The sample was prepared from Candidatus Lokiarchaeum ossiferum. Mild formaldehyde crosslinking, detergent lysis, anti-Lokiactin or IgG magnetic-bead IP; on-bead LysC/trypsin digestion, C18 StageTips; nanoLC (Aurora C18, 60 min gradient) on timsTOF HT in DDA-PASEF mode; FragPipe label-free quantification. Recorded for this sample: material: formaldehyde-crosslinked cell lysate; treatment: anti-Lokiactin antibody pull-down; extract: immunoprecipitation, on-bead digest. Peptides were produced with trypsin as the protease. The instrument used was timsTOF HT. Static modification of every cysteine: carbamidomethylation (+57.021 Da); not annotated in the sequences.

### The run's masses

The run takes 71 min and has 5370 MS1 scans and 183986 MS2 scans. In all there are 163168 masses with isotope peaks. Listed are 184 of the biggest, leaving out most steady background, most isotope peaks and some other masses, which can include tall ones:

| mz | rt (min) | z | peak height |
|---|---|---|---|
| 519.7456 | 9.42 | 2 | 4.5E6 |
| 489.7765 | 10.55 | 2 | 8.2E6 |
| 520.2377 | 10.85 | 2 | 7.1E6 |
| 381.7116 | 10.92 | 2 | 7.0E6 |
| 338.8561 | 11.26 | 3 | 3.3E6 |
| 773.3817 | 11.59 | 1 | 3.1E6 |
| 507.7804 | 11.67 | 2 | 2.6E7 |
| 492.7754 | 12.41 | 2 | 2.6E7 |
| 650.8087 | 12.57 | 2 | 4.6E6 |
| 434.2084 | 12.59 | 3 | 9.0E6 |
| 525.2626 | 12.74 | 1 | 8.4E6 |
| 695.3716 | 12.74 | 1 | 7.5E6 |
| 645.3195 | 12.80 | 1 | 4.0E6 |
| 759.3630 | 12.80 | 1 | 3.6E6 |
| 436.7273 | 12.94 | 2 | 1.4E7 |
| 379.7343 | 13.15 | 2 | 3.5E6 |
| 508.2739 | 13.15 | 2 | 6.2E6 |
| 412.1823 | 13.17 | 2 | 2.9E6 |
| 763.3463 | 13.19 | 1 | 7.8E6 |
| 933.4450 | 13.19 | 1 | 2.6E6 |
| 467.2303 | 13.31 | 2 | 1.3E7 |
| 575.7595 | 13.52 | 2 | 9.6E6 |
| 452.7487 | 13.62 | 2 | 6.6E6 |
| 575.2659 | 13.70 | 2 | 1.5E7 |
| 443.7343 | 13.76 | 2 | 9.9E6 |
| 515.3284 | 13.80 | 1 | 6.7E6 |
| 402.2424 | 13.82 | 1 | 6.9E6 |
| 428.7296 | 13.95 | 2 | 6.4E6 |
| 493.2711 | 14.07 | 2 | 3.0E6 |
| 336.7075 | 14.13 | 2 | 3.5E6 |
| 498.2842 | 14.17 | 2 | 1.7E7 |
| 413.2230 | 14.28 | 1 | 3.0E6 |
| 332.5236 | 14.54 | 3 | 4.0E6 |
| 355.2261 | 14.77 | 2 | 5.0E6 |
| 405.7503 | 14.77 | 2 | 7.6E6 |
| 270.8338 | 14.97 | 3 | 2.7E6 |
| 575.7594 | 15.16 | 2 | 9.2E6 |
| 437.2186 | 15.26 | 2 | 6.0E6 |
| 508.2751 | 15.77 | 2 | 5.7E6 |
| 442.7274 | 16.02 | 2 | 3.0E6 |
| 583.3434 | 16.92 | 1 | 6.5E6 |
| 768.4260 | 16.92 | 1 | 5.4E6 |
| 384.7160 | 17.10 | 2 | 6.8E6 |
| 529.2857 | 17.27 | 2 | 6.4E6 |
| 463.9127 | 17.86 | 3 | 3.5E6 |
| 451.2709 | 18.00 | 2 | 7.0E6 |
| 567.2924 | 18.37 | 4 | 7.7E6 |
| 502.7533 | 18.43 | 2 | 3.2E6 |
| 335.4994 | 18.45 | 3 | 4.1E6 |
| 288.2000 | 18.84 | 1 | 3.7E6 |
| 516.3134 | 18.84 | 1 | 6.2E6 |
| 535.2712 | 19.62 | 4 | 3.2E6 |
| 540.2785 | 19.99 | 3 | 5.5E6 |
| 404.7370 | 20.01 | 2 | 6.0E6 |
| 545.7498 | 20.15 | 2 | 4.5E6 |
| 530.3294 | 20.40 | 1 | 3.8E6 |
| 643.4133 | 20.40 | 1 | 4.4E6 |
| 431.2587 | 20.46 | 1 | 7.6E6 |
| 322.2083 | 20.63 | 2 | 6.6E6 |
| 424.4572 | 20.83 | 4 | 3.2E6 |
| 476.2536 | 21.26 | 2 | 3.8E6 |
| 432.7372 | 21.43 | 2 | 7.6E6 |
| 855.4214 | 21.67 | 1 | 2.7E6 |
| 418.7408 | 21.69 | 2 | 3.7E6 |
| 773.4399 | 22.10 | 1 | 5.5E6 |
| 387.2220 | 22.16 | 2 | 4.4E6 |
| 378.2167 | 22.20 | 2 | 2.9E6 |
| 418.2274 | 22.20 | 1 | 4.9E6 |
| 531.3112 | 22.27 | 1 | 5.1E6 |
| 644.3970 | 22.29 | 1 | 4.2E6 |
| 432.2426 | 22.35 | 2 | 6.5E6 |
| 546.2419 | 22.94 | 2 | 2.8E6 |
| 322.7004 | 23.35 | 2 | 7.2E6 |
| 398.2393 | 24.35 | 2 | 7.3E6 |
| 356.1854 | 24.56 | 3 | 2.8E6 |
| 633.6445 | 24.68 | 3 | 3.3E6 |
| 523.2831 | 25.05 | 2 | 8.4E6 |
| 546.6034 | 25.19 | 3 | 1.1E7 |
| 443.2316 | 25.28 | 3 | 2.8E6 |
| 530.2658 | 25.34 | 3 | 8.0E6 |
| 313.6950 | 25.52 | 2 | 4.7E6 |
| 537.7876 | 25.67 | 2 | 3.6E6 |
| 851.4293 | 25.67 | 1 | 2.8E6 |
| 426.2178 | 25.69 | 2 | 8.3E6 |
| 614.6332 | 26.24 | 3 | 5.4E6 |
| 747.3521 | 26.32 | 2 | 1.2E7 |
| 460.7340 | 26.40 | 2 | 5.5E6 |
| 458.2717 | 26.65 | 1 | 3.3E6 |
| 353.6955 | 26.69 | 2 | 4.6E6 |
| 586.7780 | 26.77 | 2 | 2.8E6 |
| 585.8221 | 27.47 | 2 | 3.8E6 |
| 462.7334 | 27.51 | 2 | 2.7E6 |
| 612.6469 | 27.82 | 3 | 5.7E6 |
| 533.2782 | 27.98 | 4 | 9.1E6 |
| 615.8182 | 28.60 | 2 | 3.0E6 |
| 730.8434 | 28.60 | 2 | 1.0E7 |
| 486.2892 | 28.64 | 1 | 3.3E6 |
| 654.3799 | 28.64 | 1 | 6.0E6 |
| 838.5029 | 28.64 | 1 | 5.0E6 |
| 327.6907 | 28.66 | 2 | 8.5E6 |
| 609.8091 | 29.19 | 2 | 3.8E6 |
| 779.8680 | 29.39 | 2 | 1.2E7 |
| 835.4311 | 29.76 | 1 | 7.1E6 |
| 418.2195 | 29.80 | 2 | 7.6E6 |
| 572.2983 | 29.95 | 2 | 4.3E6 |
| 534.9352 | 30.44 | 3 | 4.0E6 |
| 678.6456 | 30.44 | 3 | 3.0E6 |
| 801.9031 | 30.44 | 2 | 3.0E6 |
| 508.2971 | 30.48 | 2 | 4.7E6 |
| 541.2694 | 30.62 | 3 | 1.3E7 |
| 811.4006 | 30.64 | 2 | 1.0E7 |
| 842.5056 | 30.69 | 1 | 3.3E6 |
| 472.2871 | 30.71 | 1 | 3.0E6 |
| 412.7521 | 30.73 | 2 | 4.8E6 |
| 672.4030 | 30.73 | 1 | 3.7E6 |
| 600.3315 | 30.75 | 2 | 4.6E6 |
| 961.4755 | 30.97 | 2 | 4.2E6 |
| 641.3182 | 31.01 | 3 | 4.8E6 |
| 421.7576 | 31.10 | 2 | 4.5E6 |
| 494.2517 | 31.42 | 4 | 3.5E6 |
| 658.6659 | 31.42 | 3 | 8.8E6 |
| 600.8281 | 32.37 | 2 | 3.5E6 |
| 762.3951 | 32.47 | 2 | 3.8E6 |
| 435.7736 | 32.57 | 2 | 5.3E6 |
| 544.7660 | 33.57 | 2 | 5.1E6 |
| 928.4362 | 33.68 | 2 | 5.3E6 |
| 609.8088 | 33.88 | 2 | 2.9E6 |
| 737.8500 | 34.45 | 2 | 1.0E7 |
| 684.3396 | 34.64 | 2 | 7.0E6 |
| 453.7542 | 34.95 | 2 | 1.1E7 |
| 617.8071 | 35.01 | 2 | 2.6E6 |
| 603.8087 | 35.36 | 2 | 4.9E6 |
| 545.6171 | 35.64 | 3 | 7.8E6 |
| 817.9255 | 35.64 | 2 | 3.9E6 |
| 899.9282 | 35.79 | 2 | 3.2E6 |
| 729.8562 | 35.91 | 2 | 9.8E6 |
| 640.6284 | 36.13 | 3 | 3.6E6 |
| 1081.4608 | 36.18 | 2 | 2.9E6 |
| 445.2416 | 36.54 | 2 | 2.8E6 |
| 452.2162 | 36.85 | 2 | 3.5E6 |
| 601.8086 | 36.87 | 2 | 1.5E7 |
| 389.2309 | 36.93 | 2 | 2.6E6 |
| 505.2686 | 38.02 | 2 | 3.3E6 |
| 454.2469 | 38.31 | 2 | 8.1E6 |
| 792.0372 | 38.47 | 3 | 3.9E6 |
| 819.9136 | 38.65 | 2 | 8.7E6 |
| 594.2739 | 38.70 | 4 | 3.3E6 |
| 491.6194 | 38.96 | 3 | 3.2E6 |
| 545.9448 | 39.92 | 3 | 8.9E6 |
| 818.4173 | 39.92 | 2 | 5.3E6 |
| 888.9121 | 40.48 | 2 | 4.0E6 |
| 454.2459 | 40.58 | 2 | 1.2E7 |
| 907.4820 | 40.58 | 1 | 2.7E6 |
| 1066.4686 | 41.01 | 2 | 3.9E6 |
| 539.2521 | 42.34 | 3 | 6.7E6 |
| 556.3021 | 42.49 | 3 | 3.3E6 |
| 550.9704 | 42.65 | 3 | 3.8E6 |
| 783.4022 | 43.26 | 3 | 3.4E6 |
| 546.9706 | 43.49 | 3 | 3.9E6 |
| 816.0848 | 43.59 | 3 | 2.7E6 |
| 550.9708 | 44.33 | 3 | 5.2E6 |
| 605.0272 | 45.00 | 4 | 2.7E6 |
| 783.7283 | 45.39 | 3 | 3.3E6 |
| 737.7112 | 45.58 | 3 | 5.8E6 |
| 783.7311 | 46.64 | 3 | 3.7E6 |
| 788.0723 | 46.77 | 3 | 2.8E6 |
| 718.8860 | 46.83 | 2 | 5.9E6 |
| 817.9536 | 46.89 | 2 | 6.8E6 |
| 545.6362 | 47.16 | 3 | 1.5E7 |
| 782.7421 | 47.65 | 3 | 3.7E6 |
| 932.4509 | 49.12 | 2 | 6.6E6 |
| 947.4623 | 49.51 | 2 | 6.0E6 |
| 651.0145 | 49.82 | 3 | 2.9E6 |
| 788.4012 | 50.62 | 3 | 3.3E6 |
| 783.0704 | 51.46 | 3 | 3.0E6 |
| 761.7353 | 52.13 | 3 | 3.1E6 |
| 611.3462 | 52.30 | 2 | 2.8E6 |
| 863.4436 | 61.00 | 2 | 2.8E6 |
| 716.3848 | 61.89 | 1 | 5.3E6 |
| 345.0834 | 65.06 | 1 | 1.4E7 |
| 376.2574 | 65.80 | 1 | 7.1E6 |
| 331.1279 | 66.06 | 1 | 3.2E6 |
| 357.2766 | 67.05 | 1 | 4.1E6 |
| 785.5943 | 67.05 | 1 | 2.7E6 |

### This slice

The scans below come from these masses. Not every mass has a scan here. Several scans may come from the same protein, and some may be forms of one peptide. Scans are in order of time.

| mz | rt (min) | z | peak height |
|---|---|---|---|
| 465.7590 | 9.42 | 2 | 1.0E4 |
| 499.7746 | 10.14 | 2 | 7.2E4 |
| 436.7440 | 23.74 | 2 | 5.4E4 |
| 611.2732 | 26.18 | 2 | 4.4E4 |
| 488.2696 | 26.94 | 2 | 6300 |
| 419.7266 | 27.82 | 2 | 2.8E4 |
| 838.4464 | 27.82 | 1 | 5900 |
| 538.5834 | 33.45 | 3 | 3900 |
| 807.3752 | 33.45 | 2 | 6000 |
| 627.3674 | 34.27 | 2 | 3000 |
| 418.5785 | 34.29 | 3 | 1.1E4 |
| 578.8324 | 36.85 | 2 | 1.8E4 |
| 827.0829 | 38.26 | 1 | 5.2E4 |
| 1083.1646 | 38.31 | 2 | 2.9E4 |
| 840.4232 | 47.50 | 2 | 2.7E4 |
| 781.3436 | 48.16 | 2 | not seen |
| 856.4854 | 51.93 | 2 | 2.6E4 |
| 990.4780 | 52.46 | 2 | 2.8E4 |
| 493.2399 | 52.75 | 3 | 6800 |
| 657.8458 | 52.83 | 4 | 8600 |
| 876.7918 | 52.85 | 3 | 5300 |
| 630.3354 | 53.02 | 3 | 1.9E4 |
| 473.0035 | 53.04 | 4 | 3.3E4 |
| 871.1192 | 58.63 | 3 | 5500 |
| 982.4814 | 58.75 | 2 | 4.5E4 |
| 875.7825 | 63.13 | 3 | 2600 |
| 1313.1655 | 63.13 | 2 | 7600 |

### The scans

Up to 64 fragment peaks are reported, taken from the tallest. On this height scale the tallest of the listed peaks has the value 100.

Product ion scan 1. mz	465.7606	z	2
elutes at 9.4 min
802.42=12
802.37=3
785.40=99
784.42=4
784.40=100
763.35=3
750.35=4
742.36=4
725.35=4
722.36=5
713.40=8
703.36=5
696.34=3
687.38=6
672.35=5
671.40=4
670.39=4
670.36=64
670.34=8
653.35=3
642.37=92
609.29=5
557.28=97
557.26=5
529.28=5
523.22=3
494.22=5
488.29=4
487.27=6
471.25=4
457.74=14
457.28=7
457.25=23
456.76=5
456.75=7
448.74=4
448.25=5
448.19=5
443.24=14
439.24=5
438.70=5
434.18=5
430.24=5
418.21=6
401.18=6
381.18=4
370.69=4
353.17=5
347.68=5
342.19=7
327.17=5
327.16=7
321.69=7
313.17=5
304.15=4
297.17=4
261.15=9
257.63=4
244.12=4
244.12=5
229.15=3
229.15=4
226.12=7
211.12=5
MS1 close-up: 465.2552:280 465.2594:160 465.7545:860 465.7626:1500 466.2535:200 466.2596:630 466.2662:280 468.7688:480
Top hit: ARNTNLNK [0.99]
Protein: Thiamine pyrophosphate enzyme TPP-binding domain-containing protein (NEF87_002873, A0ABY6HSV5)
Assignments:
- 261.15: y2 +NK
- 488.29: y4 +NL
- 703.36: y6 +NT
- 430.24: y7(2+) +R
- 342.19: b3 +ARN
- 443.24: b4 +T
- 557.28: b5 +N
- 670.36: b6 +L
- 784.40: b7 +N
- 471.25: y4-17
- 211.12: b2-17
- 327.17: b6-17(2+)
- 642.37: a6
- 456.75: p-18(2+)
- 457.25: p-17(2+)

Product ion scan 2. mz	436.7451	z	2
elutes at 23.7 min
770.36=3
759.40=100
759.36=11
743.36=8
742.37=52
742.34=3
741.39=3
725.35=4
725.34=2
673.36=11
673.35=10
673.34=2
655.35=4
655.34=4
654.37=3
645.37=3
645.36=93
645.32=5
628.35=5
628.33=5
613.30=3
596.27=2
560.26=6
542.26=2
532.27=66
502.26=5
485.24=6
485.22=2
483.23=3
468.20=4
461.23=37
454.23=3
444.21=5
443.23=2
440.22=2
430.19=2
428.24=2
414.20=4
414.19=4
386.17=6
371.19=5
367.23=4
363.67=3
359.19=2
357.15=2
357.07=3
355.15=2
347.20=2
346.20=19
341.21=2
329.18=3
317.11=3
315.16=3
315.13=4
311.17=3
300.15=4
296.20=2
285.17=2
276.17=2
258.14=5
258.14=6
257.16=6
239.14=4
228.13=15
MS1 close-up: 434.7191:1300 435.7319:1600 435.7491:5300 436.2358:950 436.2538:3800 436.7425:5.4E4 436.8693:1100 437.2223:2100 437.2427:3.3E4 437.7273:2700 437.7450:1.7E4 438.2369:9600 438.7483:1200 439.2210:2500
Top hit: INLADAQK [0.99]
Protein: pyruvate synthase (NEF87_002291, A0ABY6HTW7)
Assignments:
- 346.20: y3 +AQK
- 461.23: y4 +D
- 532.27: y5 +A
- 645.36: y6 +L
- 759.40: y7 +N
- 228.13: b2 +IN
- 341.21: b3 +L
- 258.14: y2-17
- 329.18: y3-17
- 443.23: y4-18
- 444.21: y4-17
- 628.33: y6-17
- 741.39: y7-18
- 742.37: y7-17
- 371.19: y7-18(2+)
- 300.15: int. LAD
- 386.17: int. ADAQ

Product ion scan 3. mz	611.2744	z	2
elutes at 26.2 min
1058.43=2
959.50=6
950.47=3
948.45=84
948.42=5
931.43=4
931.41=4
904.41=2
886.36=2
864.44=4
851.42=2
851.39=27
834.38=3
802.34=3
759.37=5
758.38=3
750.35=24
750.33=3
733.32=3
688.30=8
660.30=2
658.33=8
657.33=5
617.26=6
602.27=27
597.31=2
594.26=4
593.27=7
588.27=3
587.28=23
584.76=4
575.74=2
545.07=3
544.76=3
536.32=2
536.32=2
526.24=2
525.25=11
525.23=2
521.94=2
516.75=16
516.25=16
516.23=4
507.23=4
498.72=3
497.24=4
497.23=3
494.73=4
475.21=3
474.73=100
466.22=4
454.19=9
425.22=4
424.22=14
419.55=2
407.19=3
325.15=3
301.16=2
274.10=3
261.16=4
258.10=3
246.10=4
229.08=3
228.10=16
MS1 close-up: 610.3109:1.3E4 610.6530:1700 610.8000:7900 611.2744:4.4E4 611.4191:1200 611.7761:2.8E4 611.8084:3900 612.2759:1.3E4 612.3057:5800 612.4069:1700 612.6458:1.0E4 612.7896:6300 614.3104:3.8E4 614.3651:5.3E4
Top hit: DGTPTYYYNK [0.99]
Protein: Thiamine pyrophosphate enzyme TPP-binding domain-containing protein (NEF87_002873, A0ABY6HSV5)
Assignments:
- 261.16: y2 +NK
- 424.22: y3 +Y
- 587.28: y4 +Y
- 750.35: y5 +Y
- 851.39: y6 +T
- 948.45: y7 +P
- 474.73: y7(2+)
- 525.25: y8(2+) +T
- 274.10: b3 +DGT
- 407.19: y3-17
- 733.32: y5-17
- 834.38: y6-17
- 931.41: y7-17
- 466.22: y7-17(2+)
- 516.25: y8-18(2+)
- 516.75: y8-17(2+)
- 544.76: y9-18(2+)
- 454.19: b5-18
- 617.26: b6-18
- 1058.43: b9-17
- 246.10: a3
- 602.27: p-18(2+)
- 525.23: int. PTYY
- 688.30: int. PTYYY
- 802.34: int. PTYYYN

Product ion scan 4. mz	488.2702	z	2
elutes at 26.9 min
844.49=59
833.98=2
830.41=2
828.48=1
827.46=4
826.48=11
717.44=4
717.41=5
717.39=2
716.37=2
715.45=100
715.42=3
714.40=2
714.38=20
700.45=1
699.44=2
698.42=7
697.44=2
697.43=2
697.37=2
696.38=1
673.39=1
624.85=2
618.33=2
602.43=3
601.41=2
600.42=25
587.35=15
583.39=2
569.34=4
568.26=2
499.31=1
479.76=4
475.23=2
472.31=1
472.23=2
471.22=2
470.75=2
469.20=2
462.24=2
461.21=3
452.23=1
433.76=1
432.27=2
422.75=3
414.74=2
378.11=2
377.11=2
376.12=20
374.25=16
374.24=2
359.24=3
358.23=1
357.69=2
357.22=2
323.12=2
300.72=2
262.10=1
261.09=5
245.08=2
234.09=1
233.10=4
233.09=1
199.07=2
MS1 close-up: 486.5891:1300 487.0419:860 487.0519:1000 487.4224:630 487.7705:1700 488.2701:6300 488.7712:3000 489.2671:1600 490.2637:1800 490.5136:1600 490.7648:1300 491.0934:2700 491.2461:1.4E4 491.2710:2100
Top hit: MEDILARK [0.98]
Protein: Thiamine pyrophosphate enzyme TPP-binding domain-containing protein (NEF87_002873, A0ABY6HSV5)
Assignments:
- 374.25: y3 +ARK
- 600.42: y5 +IL
- 300.72: y5(2+)
- 715.45: y6 +D
- 358.23: y6(2+)
- 844.49: y7 +E
- 422.75: y7(2+)
- 261.09: b2 +ME
- 376.12: b3 +D
- 357.22: y3-17
- 583.39: y5-17
- 697.43: y6-18
- 698.42: y6-17
- 826.48: y7-18
- 827.46: y7-17
- 233.10: a2
- 479.76: p-17(2+)
- 245.08: int. ED

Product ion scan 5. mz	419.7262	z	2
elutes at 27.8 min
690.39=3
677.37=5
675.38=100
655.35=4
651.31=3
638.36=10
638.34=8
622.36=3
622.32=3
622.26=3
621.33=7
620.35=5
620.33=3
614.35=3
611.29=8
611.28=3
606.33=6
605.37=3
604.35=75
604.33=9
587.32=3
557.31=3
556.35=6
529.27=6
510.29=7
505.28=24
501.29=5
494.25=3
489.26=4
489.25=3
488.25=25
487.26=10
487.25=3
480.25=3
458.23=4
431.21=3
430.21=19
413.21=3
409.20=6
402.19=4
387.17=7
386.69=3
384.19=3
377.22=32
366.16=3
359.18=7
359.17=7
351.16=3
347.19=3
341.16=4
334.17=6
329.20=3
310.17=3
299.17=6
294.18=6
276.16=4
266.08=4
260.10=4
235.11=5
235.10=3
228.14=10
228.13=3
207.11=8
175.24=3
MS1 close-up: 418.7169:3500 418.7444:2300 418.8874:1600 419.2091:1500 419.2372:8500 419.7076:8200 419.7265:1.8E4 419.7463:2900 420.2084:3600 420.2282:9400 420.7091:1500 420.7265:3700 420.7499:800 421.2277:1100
Top hit: YAVQMVK [0.95]
Protein: Thiamine pyrophosphate enzyme TPP-binding domain-containing protein (NEF87_002873, A0ABY6HSV5)
Assignments:
- 377.22: y3 +MVK
- 505.28: y4 +Q
- 604.35: y5 +V
- 675.38: y6 +A
- 235.11: b2 +YA
- 334.17: b3 +V
- 488.25: y4-17
- 587.32: y5-17
- 207.11: a2
- 299.17: int. AVQ
- 430.21: int. AVQM

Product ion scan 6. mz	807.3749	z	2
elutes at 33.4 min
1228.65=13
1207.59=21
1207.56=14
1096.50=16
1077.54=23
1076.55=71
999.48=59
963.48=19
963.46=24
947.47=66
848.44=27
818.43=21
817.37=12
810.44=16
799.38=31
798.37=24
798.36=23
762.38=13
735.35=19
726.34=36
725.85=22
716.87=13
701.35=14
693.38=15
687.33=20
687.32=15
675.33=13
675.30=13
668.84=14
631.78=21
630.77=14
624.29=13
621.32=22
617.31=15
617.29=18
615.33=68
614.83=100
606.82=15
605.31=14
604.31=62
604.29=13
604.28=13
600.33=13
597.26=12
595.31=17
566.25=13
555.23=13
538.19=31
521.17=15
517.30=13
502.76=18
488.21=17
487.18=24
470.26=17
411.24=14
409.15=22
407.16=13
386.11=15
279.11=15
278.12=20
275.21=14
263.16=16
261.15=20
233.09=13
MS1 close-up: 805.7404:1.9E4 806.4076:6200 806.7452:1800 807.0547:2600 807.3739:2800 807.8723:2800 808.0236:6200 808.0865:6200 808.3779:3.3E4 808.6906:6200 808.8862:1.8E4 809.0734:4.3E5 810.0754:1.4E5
Top hit: YNEMLDIDETDKK [0.99]
Protein: HTH asnC-type domain-containing protein (NEF87_001996, A0ABY6HQK2)
Assignments:
- 275.21: y2 +KK
- 735.35: y6
- 848.44: y7 +I
- 963.46: y8 +D
- 1076.55: y9 +L
- 1207.59: y10 +M
- 604.29: y10(2+)
- 725.85: y12(2+) +NE
- 278.12: b2 +YN
- 407.16: b3 +E
- 538.19: b4 +M
- 521.17: b4-17
- 798.36: p-18(2+)
- 488.21: int. NEML

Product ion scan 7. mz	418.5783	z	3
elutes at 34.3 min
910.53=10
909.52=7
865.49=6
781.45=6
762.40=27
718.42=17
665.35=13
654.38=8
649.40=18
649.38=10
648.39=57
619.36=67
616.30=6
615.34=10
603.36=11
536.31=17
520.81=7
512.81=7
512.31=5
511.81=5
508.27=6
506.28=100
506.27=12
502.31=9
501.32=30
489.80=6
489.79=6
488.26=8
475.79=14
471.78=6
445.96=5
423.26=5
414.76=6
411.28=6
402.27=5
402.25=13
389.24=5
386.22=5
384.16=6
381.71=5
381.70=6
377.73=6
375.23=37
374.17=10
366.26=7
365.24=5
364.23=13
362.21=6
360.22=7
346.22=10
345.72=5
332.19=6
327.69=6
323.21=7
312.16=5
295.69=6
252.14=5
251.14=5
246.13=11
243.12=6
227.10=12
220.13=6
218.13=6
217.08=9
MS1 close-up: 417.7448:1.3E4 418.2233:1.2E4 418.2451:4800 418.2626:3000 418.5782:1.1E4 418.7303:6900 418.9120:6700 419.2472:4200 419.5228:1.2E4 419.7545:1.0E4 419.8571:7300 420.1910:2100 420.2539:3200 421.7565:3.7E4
Top hit: HLLKPEFLEK [0.99]
Protein: Thiamine pyrophosphate enzyme TPP-binding domain-containing protein (NEF87_002873, A0ABY6HSV5)
Assignments:
- 389.24: y3 +LEK
- 536.31: y4 +F
- 665.35: y5 +E
- 762.40: y6 +P
- 381.71: y6(2+)
- 364.23: b3 +HLL
- 718.42: b6 +KPE
- 865.49: b7 +F
- 489.79: b8(2+) +L
- 346.22: b3-18

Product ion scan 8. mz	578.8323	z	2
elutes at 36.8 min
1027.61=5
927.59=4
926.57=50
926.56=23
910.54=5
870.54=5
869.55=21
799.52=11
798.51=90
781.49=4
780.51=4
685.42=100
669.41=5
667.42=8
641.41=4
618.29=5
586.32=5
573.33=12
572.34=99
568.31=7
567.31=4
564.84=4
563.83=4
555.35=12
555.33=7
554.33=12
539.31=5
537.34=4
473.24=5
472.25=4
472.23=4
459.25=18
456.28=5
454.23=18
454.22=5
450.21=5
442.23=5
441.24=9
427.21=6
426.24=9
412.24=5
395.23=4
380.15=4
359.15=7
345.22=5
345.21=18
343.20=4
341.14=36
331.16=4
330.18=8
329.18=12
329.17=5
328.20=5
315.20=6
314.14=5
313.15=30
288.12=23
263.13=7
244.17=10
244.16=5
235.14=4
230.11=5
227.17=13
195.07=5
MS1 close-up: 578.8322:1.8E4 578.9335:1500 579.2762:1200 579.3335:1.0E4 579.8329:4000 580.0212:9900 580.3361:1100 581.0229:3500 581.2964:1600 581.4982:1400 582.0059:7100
Top hit: ETGALILNTPK [0.99]
Protein: pyruvate synthase (NEF87_002291, A0ABY6HTW7)
Assignments:
- 244.16: y2 +PK
- 345.21: y3 +T
- 459.25: y4 +N
- 572.34: y5 +L
- 685.42: y6 +I
- 798.51: y7 +L
- 869.55: y8 +A
- 926.57: y9 +G
- 1027.61: y10 +T
- 288.12: b3 +ETG
- 359.15: b4 +A
- 472.25: b5 +L
- 441.24: y4-18
- 442.23: y4-17
- 554.33: y5-18
- 667.42: y6-18
- 780.51: y7-18
- 781.49: y7-17
- 341.14: b4-18
- 454.23: b5-18
- 567.31: b6-18
- 331.16: a4
- 313.15: int. NTP
- 329.18: int. LNT
- 426.24: int. LNTP

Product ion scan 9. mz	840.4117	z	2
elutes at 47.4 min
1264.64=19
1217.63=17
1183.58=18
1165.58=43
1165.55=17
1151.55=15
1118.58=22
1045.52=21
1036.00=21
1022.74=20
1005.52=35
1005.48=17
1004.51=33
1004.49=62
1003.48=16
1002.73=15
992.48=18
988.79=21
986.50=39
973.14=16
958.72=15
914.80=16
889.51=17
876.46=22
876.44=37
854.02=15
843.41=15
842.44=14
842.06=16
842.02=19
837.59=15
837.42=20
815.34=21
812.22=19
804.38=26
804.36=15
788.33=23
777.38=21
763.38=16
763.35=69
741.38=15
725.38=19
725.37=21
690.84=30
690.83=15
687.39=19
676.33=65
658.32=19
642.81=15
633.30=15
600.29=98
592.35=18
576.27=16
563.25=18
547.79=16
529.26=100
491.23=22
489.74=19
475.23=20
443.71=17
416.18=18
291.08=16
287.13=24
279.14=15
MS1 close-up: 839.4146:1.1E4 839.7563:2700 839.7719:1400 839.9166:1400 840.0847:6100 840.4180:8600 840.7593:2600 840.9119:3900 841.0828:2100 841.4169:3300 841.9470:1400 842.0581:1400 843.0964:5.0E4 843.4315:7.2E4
Top hit: TEGGAFIQIYAPCPR [0.99]
Protein: Thiamine pyrophosphate enzyme TPP-binding domain-containing protein (NEF87_002873, A0ABY6HSV5)
Assignments:
- 529.26: y4
- 600.29: y5 +A
- 763.35: y6 +Y
- 876.44: y7 +I
- 1004.51: y8 +Q
- 1264.64: y10 +FI
- 725.37: y13(2+) +GGA
- 416.18: b5
- 563.25: b6 +F
- 676.33: b7 +I
- 804.38: b8 +Q
- 658.32: b7-18
- 1005.52: y8 13C

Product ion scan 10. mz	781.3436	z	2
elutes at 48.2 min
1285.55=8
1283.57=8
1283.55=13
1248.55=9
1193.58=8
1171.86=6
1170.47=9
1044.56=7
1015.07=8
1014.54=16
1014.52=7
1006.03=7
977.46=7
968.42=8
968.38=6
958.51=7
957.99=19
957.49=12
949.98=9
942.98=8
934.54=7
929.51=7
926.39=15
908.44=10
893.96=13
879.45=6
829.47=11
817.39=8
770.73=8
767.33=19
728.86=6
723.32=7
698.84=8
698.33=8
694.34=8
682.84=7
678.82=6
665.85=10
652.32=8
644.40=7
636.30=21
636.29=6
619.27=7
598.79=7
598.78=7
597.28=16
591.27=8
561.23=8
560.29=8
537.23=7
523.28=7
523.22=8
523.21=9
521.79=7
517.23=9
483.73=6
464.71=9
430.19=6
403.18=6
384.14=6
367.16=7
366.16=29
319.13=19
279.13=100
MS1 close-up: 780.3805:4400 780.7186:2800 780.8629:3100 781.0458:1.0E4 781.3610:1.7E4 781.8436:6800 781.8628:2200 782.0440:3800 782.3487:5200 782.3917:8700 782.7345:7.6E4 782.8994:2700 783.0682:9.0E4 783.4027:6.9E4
Top hit: SSGYQIMNSDLSPY [0.90]
Protein: Thiamine pyrophosphate enzyme TPP-binding domain-containing protein (NEF87_002873, A0ABY6HSV5)
Assignments:
- 279.13: y2 +PY
- 366.16: y3 +S
- 926.39: y8
- 523.21: b5
- 636.30: b6 +I
- 767.33: b7 +M
- 968.42: b9 +NS
- 1283.55: b12 +DLS
- 619.27: b6-17
- 403.18: int. SDLS
- 430.19: int. NSDL

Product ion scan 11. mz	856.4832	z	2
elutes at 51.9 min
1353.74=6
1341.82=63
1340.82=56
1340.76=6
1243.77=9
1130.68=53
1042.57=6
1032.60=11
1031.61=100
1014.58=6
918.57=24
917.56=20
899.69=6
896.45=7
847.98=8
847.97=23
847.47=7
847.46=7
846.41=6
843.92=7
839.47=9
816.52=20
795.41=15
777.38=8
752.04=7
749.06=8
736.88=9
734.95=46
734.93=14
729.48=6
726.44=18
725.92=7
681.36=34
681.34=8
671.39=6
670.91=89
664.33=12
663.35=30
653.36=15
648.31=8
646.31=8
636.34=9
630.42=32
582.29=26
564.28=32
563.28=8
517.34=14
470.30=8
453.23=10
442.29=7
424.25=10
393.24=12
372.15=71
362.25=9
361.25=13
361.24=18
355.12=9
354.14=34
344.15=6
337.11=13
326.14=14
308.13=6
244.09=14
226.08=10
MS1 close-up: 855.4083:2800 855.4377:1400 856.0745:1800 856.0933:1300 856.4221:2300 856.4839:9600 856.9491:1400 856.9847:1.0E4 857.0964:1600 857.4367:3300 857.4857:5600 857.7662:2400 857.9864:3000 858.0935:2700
Top hit: ENQPIVNTSVLGVITK [0.99]
Protein: pyruvate synthase (NEF87_002291, A0ABY6HTW7)
Assignments:
- 361.25: y3 +ITK
- 517.34: y5 +GV
- 630.42: y6 +L
- 729.48: y7 +V
- 816.52: y8 +S
- 917.56: y9 +T
- 1031.61: y10 +N
- 1130.68: y11 +V
- 1243.77: y12 +I
- 1340.82: y13 +P
- 670.91: y13(2+)
- 734.95: y14(2+) +Q
- 244.09: b2 +EN
- 372.15: b3 +Q
- 582.29: b5 +PI
- 681.36: b6 +V
- 795.41: b7 +N
- 896.45: b8 +T
- 1014.58: y10-17
- 725.92: y14-18(2+)
- 726.44: y14-17(2+)
- 226.08: b2-18
- 354.14: b3-18
- 355.12: b3-17
- 564.28: b5-18
- 663.35: b6-18
- 664.33: b6-17
- 777.38: b7-18
- 653.36: a6
- 847.47: p-18(2+)
- 847.97: p-17(2+)
- 424.25: int. PIVN
- 847.98: p-18(2+) 13C
- 1341.82: y13 13C

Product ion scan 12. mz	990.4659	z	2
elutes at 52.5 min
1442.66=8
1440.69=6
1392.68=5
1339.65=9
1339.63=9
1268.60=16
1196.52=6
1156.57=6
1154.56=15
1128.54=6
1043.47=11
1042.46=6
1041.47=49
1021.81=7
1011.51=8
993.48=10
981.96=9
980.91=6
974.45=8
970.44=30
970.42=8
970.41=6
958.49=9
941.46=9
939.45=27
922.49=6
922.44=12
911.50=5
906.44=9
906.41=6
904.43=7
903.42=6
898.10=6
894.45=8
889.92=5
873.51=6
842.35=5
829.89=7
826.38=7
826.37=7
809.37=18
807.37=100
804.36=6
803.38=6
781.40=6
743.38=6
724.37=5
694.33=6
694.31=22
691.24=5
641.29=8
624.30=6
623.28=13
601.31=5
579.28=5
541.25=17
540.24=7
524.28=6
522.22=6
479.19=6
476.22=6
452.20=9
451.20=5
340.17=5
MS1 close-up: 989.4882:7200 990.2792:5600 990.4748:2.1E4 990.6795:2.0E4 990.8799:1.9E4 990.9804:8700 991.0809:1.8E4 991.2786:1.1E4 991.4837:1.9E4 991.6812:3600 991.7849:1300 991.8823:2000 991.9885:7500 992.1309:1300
Top hit: SAYFATANIAYPMDLM[Oxidation]GK [0.80]; else SAYFATANIAYPM[Oxidation]DLMGK [0.15]
The site of the modification is ambiguous.
Protein: Thiamine pyrophosphate enzyme TPP-binding domain-containing protein (NEF87_002873, A0ABY6HSV5)
Assignments under the best match:
- 579.28: y5
- 807.37: y7 +PM
- 970.44: y8 +Y
- 1041.47: y9 +A
- 1154.56: y10 +I
- 1268.60: y11 +N
- 1339.63: y12 +A
- 1440.69: y13 +T
- 829.89: y15(2+) +FA
- 540.24: b5
- 641.29: b6 +T
- 826.38: b8 +AN
- 939.45: b9 +I
- 906.44: y8-64
- 451.20: b4-18
- 522.22: b5-18
- 623.28: b6-18
- 694.31: b7-18
- 922.44: b9-17
- 993.48: b10-17
- 981.96: p-17(2+)

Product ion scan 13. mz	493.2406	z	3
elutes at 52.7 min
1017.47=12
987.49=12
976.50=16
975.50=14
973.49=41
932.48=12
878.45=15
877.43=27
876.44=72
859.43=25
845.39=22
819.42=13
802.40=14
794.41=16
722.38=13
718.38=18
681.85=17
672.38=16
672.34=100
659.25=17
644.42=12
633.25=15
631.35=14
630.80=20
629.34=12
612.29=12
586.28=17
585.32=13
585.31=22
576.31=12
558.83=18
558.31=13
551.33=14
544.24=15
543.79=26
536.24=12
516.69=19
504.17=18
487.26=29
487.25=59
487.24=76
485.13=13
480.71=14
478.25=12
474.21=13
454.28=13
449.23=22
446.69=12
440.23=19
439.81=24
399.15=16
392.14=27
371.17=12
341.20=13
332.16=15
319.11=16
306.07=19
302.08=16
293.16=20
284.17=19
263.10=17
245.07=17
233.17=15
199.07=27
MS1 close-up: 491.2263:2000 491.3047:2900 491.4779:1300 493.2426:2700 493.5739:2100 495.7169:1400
Top hit: EDFIPGFSMLGHK [0.99]
Protein: Thiamine pyrophosphate enzyme TPP-binding domain-containing protein (NEF87_002873, A0ABY6HSV5)
Assignments:
- 284.17: y2 +HK
- 341.20: y3 +G
- 454.28: y4 +L
- 585.32: y5 +M
- 293.16: y5(2+)
- 672.34: y6 +S
- 819.42: y7 +F
- 876.44: y8 +G
- 973.49: y9 +P
- 487.25: y9(2+)
- 543.79: y10(2+) +I
- 245.07: b2 +ED
- 392.14: b3 +F
- 802.40: y7-17
- 859.43: y8-17
- 478.25: y9-18(2+)
- 487.24: p-18(3+)
- 263.10: int. DF

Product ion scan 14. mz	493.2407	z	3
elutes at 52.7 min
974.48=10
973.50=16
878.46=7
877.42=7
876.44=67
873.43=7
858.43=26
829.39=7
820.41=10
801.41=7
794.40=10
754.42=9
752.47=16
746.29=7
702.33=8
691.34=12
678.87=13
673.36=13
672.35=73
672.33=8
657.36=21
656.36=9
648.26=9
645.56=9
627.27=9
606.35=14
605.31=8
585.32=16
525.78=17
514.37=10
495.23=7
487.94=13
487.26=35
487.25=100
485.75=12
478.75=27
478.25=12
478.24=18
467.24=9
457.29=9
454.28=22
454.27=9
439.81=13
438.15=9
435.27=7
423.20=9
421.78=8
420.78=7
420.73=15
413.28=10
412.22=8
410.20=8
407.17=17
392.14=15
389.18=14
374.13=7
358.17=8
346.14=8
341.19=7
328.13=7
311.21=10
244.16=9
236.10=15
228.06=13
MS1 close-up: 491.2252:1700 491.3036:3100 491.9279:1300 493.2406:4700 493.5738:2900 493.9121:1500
Same precursor as scan 13 and at about the same time. Shared peaks include scan 13's b3, y3, y4, y5, y6, y8, y9 and y9(2+).
Top hit: EDFIPGFSMLGHK [0.99]
Protein: Thiamine pyrophosphate enzyme TPP-binding domain-containing protein (NEF87_002873, A0ABY6HSV5)
Assignments:
- 341.19: y3 +GHK
- 454.28: y4 +L
- 585.32: y5 +M
- 672.35: y6 +S
- 876.44: y8 +GF
- 973.50: y9 +P
- 487.25: y9(2+)
- 392.14: b3 +EDF
- 801.41: y7-18
- 858.43: y8-18
- 478.24: y9-18(2+)
- 374.13: b3-18
- 389.18: int. PGFS

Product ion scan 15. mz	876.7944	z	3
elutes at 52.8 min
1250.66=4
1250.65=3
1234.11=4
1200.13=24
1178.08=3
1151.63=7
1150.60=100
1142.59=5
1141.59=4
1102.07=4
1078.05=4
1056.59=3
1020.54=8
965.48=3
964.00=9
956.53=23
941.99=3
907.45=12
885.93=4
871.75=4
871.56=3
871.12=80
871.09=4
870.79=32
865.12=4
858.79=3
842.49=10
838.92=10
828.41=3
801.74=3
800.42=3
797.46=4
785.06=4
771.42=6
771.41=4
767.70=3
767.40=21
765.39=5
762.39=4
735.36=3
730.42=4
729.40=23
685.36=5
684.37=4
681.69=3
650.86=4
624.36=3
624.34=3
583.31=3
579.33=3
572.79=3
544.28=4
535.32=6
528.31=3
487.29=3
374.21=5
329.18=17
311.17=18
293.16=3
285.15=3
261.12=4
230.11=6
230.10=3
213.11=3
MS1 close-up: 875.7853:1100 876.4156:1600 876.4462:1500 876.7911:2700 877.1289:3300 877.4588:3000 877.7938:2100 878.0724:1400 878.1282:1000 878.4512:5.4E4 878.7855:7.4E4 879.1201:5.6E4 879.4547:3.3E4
Top hit: QTVPYIIHFGGDGSTVNIGHQFLK [0.99]
Protein: Thiamine pyrophosphate enzyme TPP-binding domain-containing protein (NEF87_002873, A0ABY6HSV5)
Assignments:
- 535.32: y4
- 729.40: y6 +GH
- 842.49: y7 +I
- 956.53: y8 +N
- 528.31: y9(2+) +V
- 650.86: y12(2+) +GST
- 765.39: y15(2+) +GGD
- 838.92: y16(2+) +F
- 907.45: y17(2+) +H
- 964.00: y18(2+) +I
- 1020.54: y19(2+) +I
- 1102.07: y20(2+) +Y
- 1150.60: y21(2+) +P
- 767.40: y21(3+)
- 1200.13: y22(2+) +V
- 800.42: y22(3+)
- 1250.65: y23(2+) +T
- 230.11: b2 +QT
- 329.18: b3 +V
- 1141.59: y21-18(2+)
- 311.17: b3-18
- 684.37: b6-18
- 685.36: b6-17
- 797.46: b7-18
- 828.41: b16-17(2+)
- 870.79: p-18(3+)
- 871.12: p-17(3+)
- 374.21: int. PYI
- 487.29: int. PYII
- 771.42: int. PYIIHF

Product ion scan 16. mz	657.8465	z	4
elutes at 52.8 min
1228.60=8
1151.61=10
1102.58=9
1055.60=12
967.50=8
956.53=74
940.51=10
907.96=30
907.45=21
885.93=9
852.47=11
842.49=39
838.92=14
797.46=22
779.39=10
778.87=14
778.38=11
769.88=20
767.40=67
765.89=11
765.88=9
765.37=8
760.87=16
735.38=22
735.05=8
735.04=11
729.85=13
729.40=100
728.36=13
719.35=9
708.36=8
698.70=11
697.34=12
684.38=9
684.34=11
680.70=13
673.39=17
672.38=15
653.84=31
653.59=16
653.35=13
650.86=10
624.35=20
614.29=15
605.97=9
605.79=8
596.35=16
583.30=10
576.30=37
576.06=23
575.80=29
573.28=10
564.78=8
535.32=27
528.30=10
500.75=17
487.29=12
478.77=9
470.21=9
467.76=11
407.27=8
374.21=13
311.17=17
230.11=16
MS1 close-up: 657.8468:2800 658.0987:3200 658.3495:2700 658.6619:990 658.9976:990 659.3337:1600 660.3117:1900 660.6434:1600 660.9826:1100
Same neutral mass as scan 15, at another charge and at about the same time. The peaks in common include that scan's y6, y7, y8, y9(2+), y12(2+), y16(2+), y17(2+) and y21(3+).
Top hit: QTVPYIIHFGGDGSTVNIGHQFLK [0.99]
Protein: Thiamine pyrophosphate enzyme TPP-binding domain-containing protein (NEF87_002873, A0ABY6HSV5)
Assignments:
- 407.27: y3 +FLK
- 535.32: y4 +Q
- 672.38: y5 +H
- 729.40: y6 +G
- 842.49: y7 +I
- 956.53: y8 +N
- 478.77: y8(2+)
- 1055.60: y9 +V
- 528.30: y9(2+)
- 650.86: y12(2+) +GST
- 708.36: y13(2+) +D
- 838.92: y16(2+) +FGG
- 907.45: y17(2+) +H
- 680.70: y19(3+) +II
- 735.04: y20(3+) +Y
- 767.40: y21(3+) +P
- 575.80: y21(4+)
- 230.11: b2 +QT
- 698.70: b20(3+)
- 311.17: b3-18
- 684.38: b6-18
- 797.46: b7-18
- 467.76: b8-18(2+)
- 684.34: b13-18(2+)
- 728.36: b14-17(2+)
- 778.38: b15-18(2+)
- 778.87: b15-17(2+)
- 653.35: p-18(4+)
- 653.59: p-17(4+)
- 374.21: int. PYI
- 470.21: int. GHQF
- 487.29: int. PYII
- 624.35: int. PYIIH
- 576.06: y21(4+) 13C
- 576.30: y21(4+) 13C2
- 653.84: p-17(4+) 13C
- 735.38: y20(3+) 13C
- 907.96: y17(2+) 13C

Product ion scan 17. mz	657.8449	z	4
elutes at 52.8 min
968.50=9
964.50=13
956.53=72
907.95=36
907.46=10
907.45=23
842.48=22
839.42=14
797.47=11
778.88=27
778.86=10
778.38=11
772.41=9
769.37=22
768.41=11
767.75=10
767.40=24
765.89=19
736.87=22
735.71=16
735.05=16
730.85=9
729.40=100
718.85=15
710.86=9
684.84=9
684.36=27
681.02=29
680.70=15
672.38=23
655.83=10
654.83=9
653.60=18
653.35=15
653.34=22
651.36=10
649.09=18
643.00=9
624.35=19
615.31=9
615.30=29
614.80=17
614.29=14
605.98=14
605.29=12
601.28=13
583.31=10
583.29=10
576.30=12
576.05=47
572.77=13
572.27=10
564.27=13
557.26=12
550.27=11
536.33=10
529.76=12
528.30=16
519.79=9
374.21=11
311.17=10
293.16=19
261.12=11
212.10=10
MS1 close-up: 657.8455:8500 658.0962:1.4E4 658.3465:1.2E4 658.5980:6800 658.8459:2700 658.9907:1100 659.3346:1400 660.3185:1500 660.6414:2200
Same precursor as scan 16 and at about the same time. Shared peaks include scan 16's y6, y7, y8, y9(2+), y17(2+), y19(3+), y20(3+) and y21(3+).
Top hit: QTVPYIIHFGGDGSTVNIGHQFLK [0.90]
Protein: Thiamine pyrophosphate enzyme TPP-binding domain-containing protein (NEF87_002873, A0ABY6HSV5)
Assignments:
- 672.38: y5
- 729.40: y6 +G
- 842.48: y7 +I
- 956.53: y8 +N
- 528.30: y9(2+) +V
- 907.45: y17(2+)
- 643.00: y18(3+) +I
- 680.70: y19(3+) +I
- 735.05: y20(3+) +Y
- 767.40: y21(3+) +P
- 736.87: b14(2+)
- 519.79: y9-17(2+)
- 212.10: b2-18
- 311.17: b3-18
- 572.27: b5-17
- 684.36: b6-18
- 797.47: b7-18
- 655.83: b12-18(2+)
- 684.84: b13-17(2+)
- 778.38: b15-18(2+)
- 778.88: b15-17(2+)
- 653.34: p-18(4+)
- 653.60: p-17(4+)
- 261.12: int. PY
- 374.21: int. PYI
- 624.35: int. PYIIH
- 907.95: y17(2+) 13C

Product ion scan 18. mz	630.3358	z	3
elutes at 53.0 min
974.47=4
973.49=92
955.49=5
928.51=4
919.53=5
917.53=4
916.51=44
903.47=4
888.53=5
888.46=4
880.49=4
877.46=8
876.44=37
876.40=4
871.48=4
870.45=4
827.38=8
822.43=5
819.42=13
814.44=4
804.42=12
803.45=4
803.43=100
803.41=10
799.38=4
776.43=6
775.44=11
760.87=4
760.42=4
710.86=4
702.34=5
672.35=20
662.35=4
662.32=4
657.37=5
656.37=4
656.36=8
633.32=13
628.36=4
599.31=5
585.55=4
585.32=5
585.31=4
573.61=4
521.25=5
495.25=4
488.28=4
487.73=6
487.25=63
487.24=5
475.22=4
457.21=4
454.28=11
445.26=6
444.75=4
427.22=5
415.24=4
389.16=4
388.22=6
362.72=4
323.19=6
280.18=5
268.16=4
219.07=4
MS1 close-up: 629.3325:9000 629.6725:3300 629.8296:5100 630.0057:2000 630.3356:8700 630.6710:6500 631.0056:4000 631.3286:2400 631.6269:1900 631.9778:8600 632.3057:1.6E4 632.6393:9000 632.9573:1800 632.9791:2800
Relative to scan 14, this peptide measures about 411.29 Da heavier. Shared peaks include that scan's y4, y5, y6, y8, y9 and y9(2+). Moved by the same mass: that scan's b3 to 803.43 (b7 here).
Top hit: IGIKEDFIPGFSMLGHK [0.99]
Protein: Thiamine pyrophosphate enzyme TPP-binding domain-containing protein (NEF87_002873, A0ABY6HSV5)
Assignments:
- 454.28: y4
- 585.32: y5 +M
- 672.35: y6 +S
- 819.42: y7 +F
- 876.44: y8 +G
- 973.49: y9 +P
- 487.25: y9(2+)
- 803.41: y14(2+)
- 888.46: y16(2+) +GI
- 656.36: b6
- 803.43: b7 +F
- 916.51: b8 +I
- 955.49: y9-18
- 775.44: a7

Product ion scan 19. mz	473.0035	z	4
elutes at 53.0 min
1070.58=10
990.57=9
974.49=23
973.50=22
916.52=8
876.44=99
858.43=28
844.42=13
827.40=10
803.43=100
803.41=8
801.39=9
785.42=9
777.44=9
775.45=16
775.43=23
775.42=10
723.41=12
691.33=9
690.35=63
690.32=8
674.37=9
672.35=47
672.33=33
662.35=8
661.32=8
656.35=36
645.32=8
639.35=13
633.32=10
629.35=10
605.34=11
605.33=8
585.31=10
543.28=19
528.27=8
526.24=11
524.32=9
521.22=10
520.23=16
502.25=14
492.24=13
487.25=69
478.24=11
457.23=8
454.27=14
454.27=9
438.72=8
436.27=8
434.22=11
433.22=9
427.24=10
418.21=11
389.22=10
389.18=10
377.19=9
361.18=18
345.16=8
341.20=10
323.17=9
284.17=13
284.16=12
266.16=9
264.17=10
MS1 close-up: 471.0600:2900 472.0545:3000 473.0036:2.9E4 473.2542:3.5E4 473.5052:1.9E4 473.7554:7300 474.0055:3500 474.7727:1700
Same neutral mass as scan 18, in a different charge state and at about the same time. The peaks in common include scan 18's b7, b8, y4, y5, y6, y8, y9 and y9(2+).
Top hit: IGIKEDFIPGFSMLGHK [0.99]
Protein: Thiamine pyrophosphate enzyme TPP-binding domain-containing protein (NEF87_002873, A0ABY6HSV5)
Assignments:
- 284.17: y2 +HK
- 341.20: y3 +G
- 454.27: y4 +L
- 585.31: y5 +M
- 672.35: y6 +S
- 876.44: y8 +GF
- 438.72: y8(2+)
- 973.50: y9 +P
- 487.25: y9(2+)
- 656.35: b6
- 803.43: b7 +F
- 916.52: b8 +I
- 1070.58: b10 +PG
- 803.41: b15(2+)
- 858.43: y8-18
- 478.24: y9-18(2+)
- 785.42: b7-18
- 775.43: a7
- 389.18: int. PGFS

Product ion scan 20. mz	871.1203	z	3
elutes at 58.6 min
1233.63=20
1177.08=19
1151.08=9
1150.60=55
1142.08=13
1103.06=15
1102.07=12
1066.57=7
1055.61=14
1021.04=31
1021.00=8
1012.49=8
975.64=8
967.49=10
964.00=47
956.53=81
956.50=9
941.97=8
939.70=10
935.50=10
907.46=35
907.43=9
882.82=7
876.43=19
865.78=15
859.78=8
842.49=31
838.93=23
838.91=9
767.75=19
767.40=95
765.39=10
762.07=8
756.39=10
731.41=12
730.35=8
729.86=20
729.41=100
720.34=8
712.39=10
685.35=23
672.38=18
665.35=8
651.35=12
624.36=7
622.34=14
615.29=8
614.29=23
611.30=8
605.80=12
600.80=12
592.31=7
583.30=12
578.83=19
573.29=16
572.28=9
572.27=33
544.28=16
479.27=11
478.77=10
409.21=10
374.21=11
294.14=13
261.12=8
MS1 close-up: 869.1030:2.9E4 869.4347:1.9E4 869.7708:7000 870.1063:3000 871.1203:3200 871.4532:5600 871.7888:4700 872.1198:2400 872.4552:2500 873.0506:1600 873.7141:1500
Compared with scan 17, the neutral mass is about 17.01 Da lighter. Recurring here: that scan's y5, y6, y7, y8, y17(2+) and y21(3+).
Top hit: [Gln->pyro-Glu]-QTVPYIIHFGGDGSTVNIGHQFLK [0.99]
Protein: Thiamine pyrophosphate enzyme TPP-binding domain-containing protein (NEF87_002873, A0ABY6HSV5)
Assignments:
- 672.38: y5
- 729.41: y6 +G
- 842.49: y7 +I
- 956.53: y8 +N
- 478.77: y8(2+)
- 1055.61: y9 +V
- 578.83: y10(2+) +T
- 622.34: y11(2+) +S
- 765.39: y15(2+)
- 838.93: y16(2+) +F
- 907.46: y17(2+) +H
- 964.00: y18(2+) +I
- 1102.07: y20(2+) +YI
- 1150.60: y21(2+) +P
- 767.40: y21(3+)
- 409.21: b4
- 572.27: b5 +Y
- 685.35: b6 +I
- 935.50: b8 +IH
- 941.97: b18(2+)
- 1103.06: b21(2+) +GHQ
- 756.39: y15-18(2+)
- 1142.08: y21-17(2+)
- 294.14: b3-18
- 876.43: b17-18(2+)
- 544.28: a5
- 261.12: int. PY
- 374.21: int. PYI
- 624.36: int. PYIIH

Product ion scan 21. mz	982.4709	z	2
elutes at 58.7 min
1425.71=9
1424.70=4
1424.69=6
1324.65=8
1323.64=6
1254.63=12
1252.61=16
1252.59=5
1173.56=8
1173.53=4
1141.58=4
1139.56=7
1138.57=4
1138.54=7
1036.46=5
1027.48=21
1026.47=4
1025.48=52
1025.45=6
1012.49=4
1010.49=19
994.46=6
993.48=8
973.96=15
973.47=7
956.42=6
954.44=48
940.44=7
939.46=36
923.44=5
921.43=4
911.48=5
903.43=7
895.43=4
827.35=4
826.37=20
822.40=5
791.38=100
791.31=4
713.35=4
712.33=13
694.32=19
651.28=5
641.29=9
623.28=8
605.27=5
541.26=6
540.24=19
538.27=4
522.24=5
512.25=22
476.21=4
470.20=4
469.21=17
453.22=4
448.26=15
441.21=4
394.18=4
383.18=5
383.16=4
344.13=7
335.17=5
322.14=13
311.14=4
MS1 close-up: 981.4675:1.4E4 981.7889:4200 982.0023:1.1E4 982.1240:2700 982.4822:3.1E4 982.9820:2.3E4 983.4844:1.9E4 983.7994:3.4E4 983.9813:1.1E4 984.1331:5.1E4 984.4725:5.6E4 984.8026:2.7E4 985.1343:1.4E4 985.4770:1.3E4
Top hit: SAYFATANIAYPMDLMGK [0.99]
Protein: Thiamine pyrophosphate enzyme TPP-binding domain-containing protein (NEF87_002873, A0ABY6HSV5)
Assignments:
- 335.17: y3 +MGK
- 448.26: y4 +L
- 694.32: y6 +MD
- 791.38: y7 +P
- 954.44: y8 +Y
- 1025.48: y9 +A
- 1138.57: y10 +I
- 1252.61: y11 +N
- 1323.64: y12 +A
- 1424.69: y13 +T
- 903.43: y16(2+) +YFA
- 322.14: b3 +SAY
- 469.21: b4 +F
- 540.24: b5 +A
- 641.29: b6 +T
- 712.33: b7 +A
- 826.37: b8 +N
- 939.46: b9 +I
- 1010.49: b10 +A
- 1173.56: b11 +Y
- 522.24: b5-18
- 623.28: b6-18
- 921.43: b9-18
- 993.48: b10-17
- 441.21: a4
- 512.25: a5
- 973.47: p-18(2+)
- 973.96: p-17(2+)
- 311.14: int. YF
- 344.13: int. PMD
- 453.22: int. AYFA
- 1324.65: y12 13C

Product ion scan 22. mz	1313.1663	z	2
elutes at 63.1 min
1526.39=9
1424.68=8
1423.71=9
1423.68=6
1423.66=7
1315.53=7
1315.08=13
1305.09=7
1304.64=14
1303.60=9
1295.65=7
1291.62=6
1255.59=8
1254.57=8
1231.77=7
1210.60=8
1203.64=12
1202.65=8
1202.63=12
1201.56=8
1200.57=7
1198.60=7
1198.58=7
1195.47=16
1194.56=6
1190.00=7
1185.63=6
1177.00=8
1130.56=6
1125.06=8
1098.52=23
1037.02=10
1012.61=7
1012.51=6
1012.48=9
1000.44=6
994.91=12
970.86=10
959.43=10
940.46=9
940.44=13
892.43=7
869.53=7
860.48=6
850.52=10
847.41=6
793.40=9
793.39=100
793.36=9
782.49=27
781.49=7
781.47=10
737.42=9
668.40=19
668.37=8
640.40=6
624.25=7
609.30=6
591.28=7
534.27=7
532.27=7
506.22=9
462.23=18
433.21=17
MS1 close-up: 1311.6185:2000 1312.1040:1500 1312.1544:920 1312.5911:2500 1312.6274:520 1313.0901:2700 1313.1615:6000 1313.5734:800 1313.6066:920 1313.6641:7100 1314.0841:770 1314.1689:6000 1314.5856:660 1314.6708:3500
Top hit: ILADAAILSGNYPEVSAFPSFGTER [0.90]
Protein: pyruvate synthase (NEF87_002291, A0ABY6HTW7)
Assignments:
- 462.23: y4
- 609.30: y5 +F
- 793.39: y7 +PS
- 940.46: y8 +F
- 1098.52: y10 +SA
- 1423.68: y13 +PEV
- 668.40: b7
- 781.49: b8 +L
- 1202.65: b12
- 591.28: y5-18
- 850.52: b9-18
- 1185.63: b12-17
- 640.40: a7
- 1304.64: p-17(2+)
- 1424.68: y13 13C

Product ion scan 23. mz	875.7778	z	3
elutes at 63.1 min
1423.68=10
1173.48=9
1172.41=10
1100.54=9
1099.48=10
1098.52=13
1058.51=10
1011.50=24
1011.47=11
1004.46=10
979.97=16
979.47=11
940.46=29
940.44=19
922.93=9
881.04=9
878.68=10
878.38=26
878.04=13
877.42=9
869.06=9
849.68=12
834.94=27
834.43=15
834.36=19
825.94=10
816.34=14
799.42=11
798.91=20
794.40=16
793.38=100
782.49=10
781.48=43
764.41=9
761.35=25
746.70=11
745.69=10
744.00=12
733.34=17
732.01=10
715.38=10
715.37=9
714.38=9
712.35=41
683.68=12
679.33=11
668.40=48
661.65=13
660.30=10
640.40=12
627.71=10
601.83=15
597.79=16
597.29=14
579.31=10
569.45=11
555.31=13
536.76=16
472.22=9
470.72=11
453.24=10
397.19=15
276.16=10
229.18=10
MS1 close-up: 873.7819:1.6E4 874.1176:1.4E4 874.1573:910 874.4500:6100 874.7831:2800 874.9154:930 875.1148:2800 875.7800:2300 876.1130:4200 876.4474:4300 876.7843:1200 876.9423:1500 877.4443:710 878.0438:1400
The same neutral mass as scan 22, in a different charge state and at about the same time. Shared peaks include that scan's b7, b8, y7, y8, y10 and y13.
Top hit: ILADAAILSGNYPEVSAFPSFGTER [0.90]
Protein: pyruvate synthase (NEF87_002291, A0ABY6HTW7)
Assignments:
- 793.38: y7
- 397.19: y7(2+)
- 940.46: y8 +F
- 470.72: y8(2+)
- 1011.50: y9 +A
- 1098.52: y10 +S
- 1423.68: y13 +PEV
- 712.35: y13(2+)
- 922.93: y17(2+)
- 979.47: y18(2+) +L
- 555.31: b6
- 668.40: b7 +I
- 781.48: b8 +L
- 979.97: y18(2+) 13C

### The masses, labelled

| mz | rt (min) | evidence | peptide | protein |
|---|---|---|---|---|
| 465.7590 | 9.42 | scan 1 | ARNTNLNK | Thiamine pyrophosphate enzyme TPP-binding domain-containing protein (A0ABY6HSV5) |
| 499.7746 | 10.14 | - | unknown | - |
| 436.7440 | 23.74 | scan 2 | INLADAQK | pyruvate synthase (A0ABY6HTW7) |
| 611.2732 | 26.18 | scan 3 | DGTPTYYYNK | Thiamine pyrophosphate enzyme TPP-binding domain-containing protein (A0ABY6HSV5) |
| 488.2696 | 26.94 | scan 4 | MEDILARK | Thiamine pyrophosphate enzyme TPP-binding domain-containing protein (A0ABY6HSV5) |
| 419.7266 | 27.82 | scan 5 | YAVQMVK | Thiamine pyrophosphate enzyme TPP-binding domain-containing protein (A0ABY6HSV5) |
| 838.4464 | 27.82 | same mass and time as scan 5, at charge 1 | YAVQMVK | Thiamine pyrophosphate enzyme TPP-binding domain-containing protein (A0ABY6HSV5) |
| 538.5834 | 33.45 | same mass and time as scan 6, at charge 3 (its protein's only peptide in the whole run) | YNEMLDIDETDKK | HTH asnC-type domain-containing protein (A0ABY6HQK2) (rests on one peptide) |
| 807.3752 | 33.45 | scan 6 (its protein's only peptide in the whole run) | YNEMLDIDETDKK | HTH asnC-type domain-containing protein (A0ABY6HQK2) (rests on one peptide) |
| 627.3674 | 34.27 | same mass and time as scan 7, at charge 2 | HLLKPEFLEK | Thiamine pyrophosphate enzyme TPP-binding domain-containing protein (A0ABY6HSV5) |
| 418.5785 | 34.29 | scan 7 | HLLKPEFLEK | Thiamine pyrophosphate enzyme TPP-binding domain-containing protein (A0ABY6HSV5) |
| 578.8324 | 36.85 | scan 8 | ETGALILNTPK | pyruvate synthase (A0ABY6HTW7) |
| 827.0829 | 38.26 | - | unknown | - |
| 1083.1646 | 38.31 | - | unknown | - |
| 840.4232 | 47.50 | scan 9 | TEGGAFIQIYAPCPR | Thiamine pyrophosphate enzyme TPP-binding domain-containing protein (A0ABY6HSV5) |
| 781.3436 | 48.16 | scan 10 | SSGYQIMNSDLSPY | Thiamine pyrophosphate enzyme TPP-binding domain-containing protein (A0ABY6HSV5) |
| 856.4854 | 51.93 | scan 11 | ENQPIVNTSVLGVITK | pyruvate synthase (A0ABY6HTW7) |
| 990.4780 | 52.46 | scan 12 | SAYFATANIAYPMDLM[Oxidation]GK (site uncertain) | Thiamine pyrophosphate enzyme TPP-binding domain-containing protein (A0ABY6HSV5) |
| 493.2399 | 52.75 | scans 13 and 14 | EDFIPGFSMLGHK | Thiamine pyrophosphate enzyme TPP-binding domain-containing protein (A0ABY6HSV5) |
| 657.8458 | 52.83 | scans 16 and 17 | QTVPYIIHFGGDGSTVNIGHQFLK | Thiamine pyrophosphate enzyme TPP-binding domain-containing protein (A0ABY6HSV5) |
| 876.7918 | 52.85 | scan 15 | QTVPYIIHFGGDGSTVNIGHQFLK | Thiamine pyrophosphate enzyme TPP-binding domain-containing protein (A0ABY6HSV5) |
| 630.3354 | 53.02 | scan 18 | IGIKEDFIPGFSMLGHK | Thiamine pyrophosphate enzyme TPP-binding domain-containing protein (A0ABY6HSV5) |
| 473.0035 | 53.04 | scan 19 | IGIKEDFIPGFSMLGHK | Thiamine pyrophosphate enzyme TPP-binding domain-containing protein (A0ABY6HSV5) |
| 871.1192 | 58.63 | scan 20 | [Gln->pyro-Glu]-QTVPYIIHFGGDGSTVNIGHQFLK | Thiamine pyrophosphate enzyme TPP-binding domain-containing protein (A0ABY6HSV5) |
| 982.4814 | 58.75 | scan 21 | SAYFATANIAYPMDLMGK | Thiamine pyrophosphate enzyme TPP-binding domain-containing protein (A0ABY6HSV5) |
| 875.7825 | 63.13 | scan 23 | ILADAAILSGNYPEVSAFPSFGTER | pyruvate synthase (A0ABY6HTW7) |
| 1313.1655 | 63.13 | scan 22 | ILADAAILSGNYPEVSAFPSFGTER | pyruvate synthase (A0ABY6HTW7) |

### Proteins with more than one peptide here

- Scans 1, 3, 4, 5, 7, 9, 10, 12, 13, 14, 15, 16, 17, 18, 19, 20 and 21: 11 peptides of Thiamine pyrophosphate enzyme TPP-binding domain-containing protein (NEF87_002873, A0ABY6HSV5). These scans cover residues 7-14, 59-93, 100-114, 145-154, 188-197, 208-215, 229-235, 327-350 and 356-369 of its 369 residues.
- Scans 2, 8, 11, 22 and 23: 4 peptides of pyruvate synthase (NEF87_002291, A0ABY6HTW7). These scans cover residues 20-44, 90-100, 136-151 and 156-163 of its 195 residues.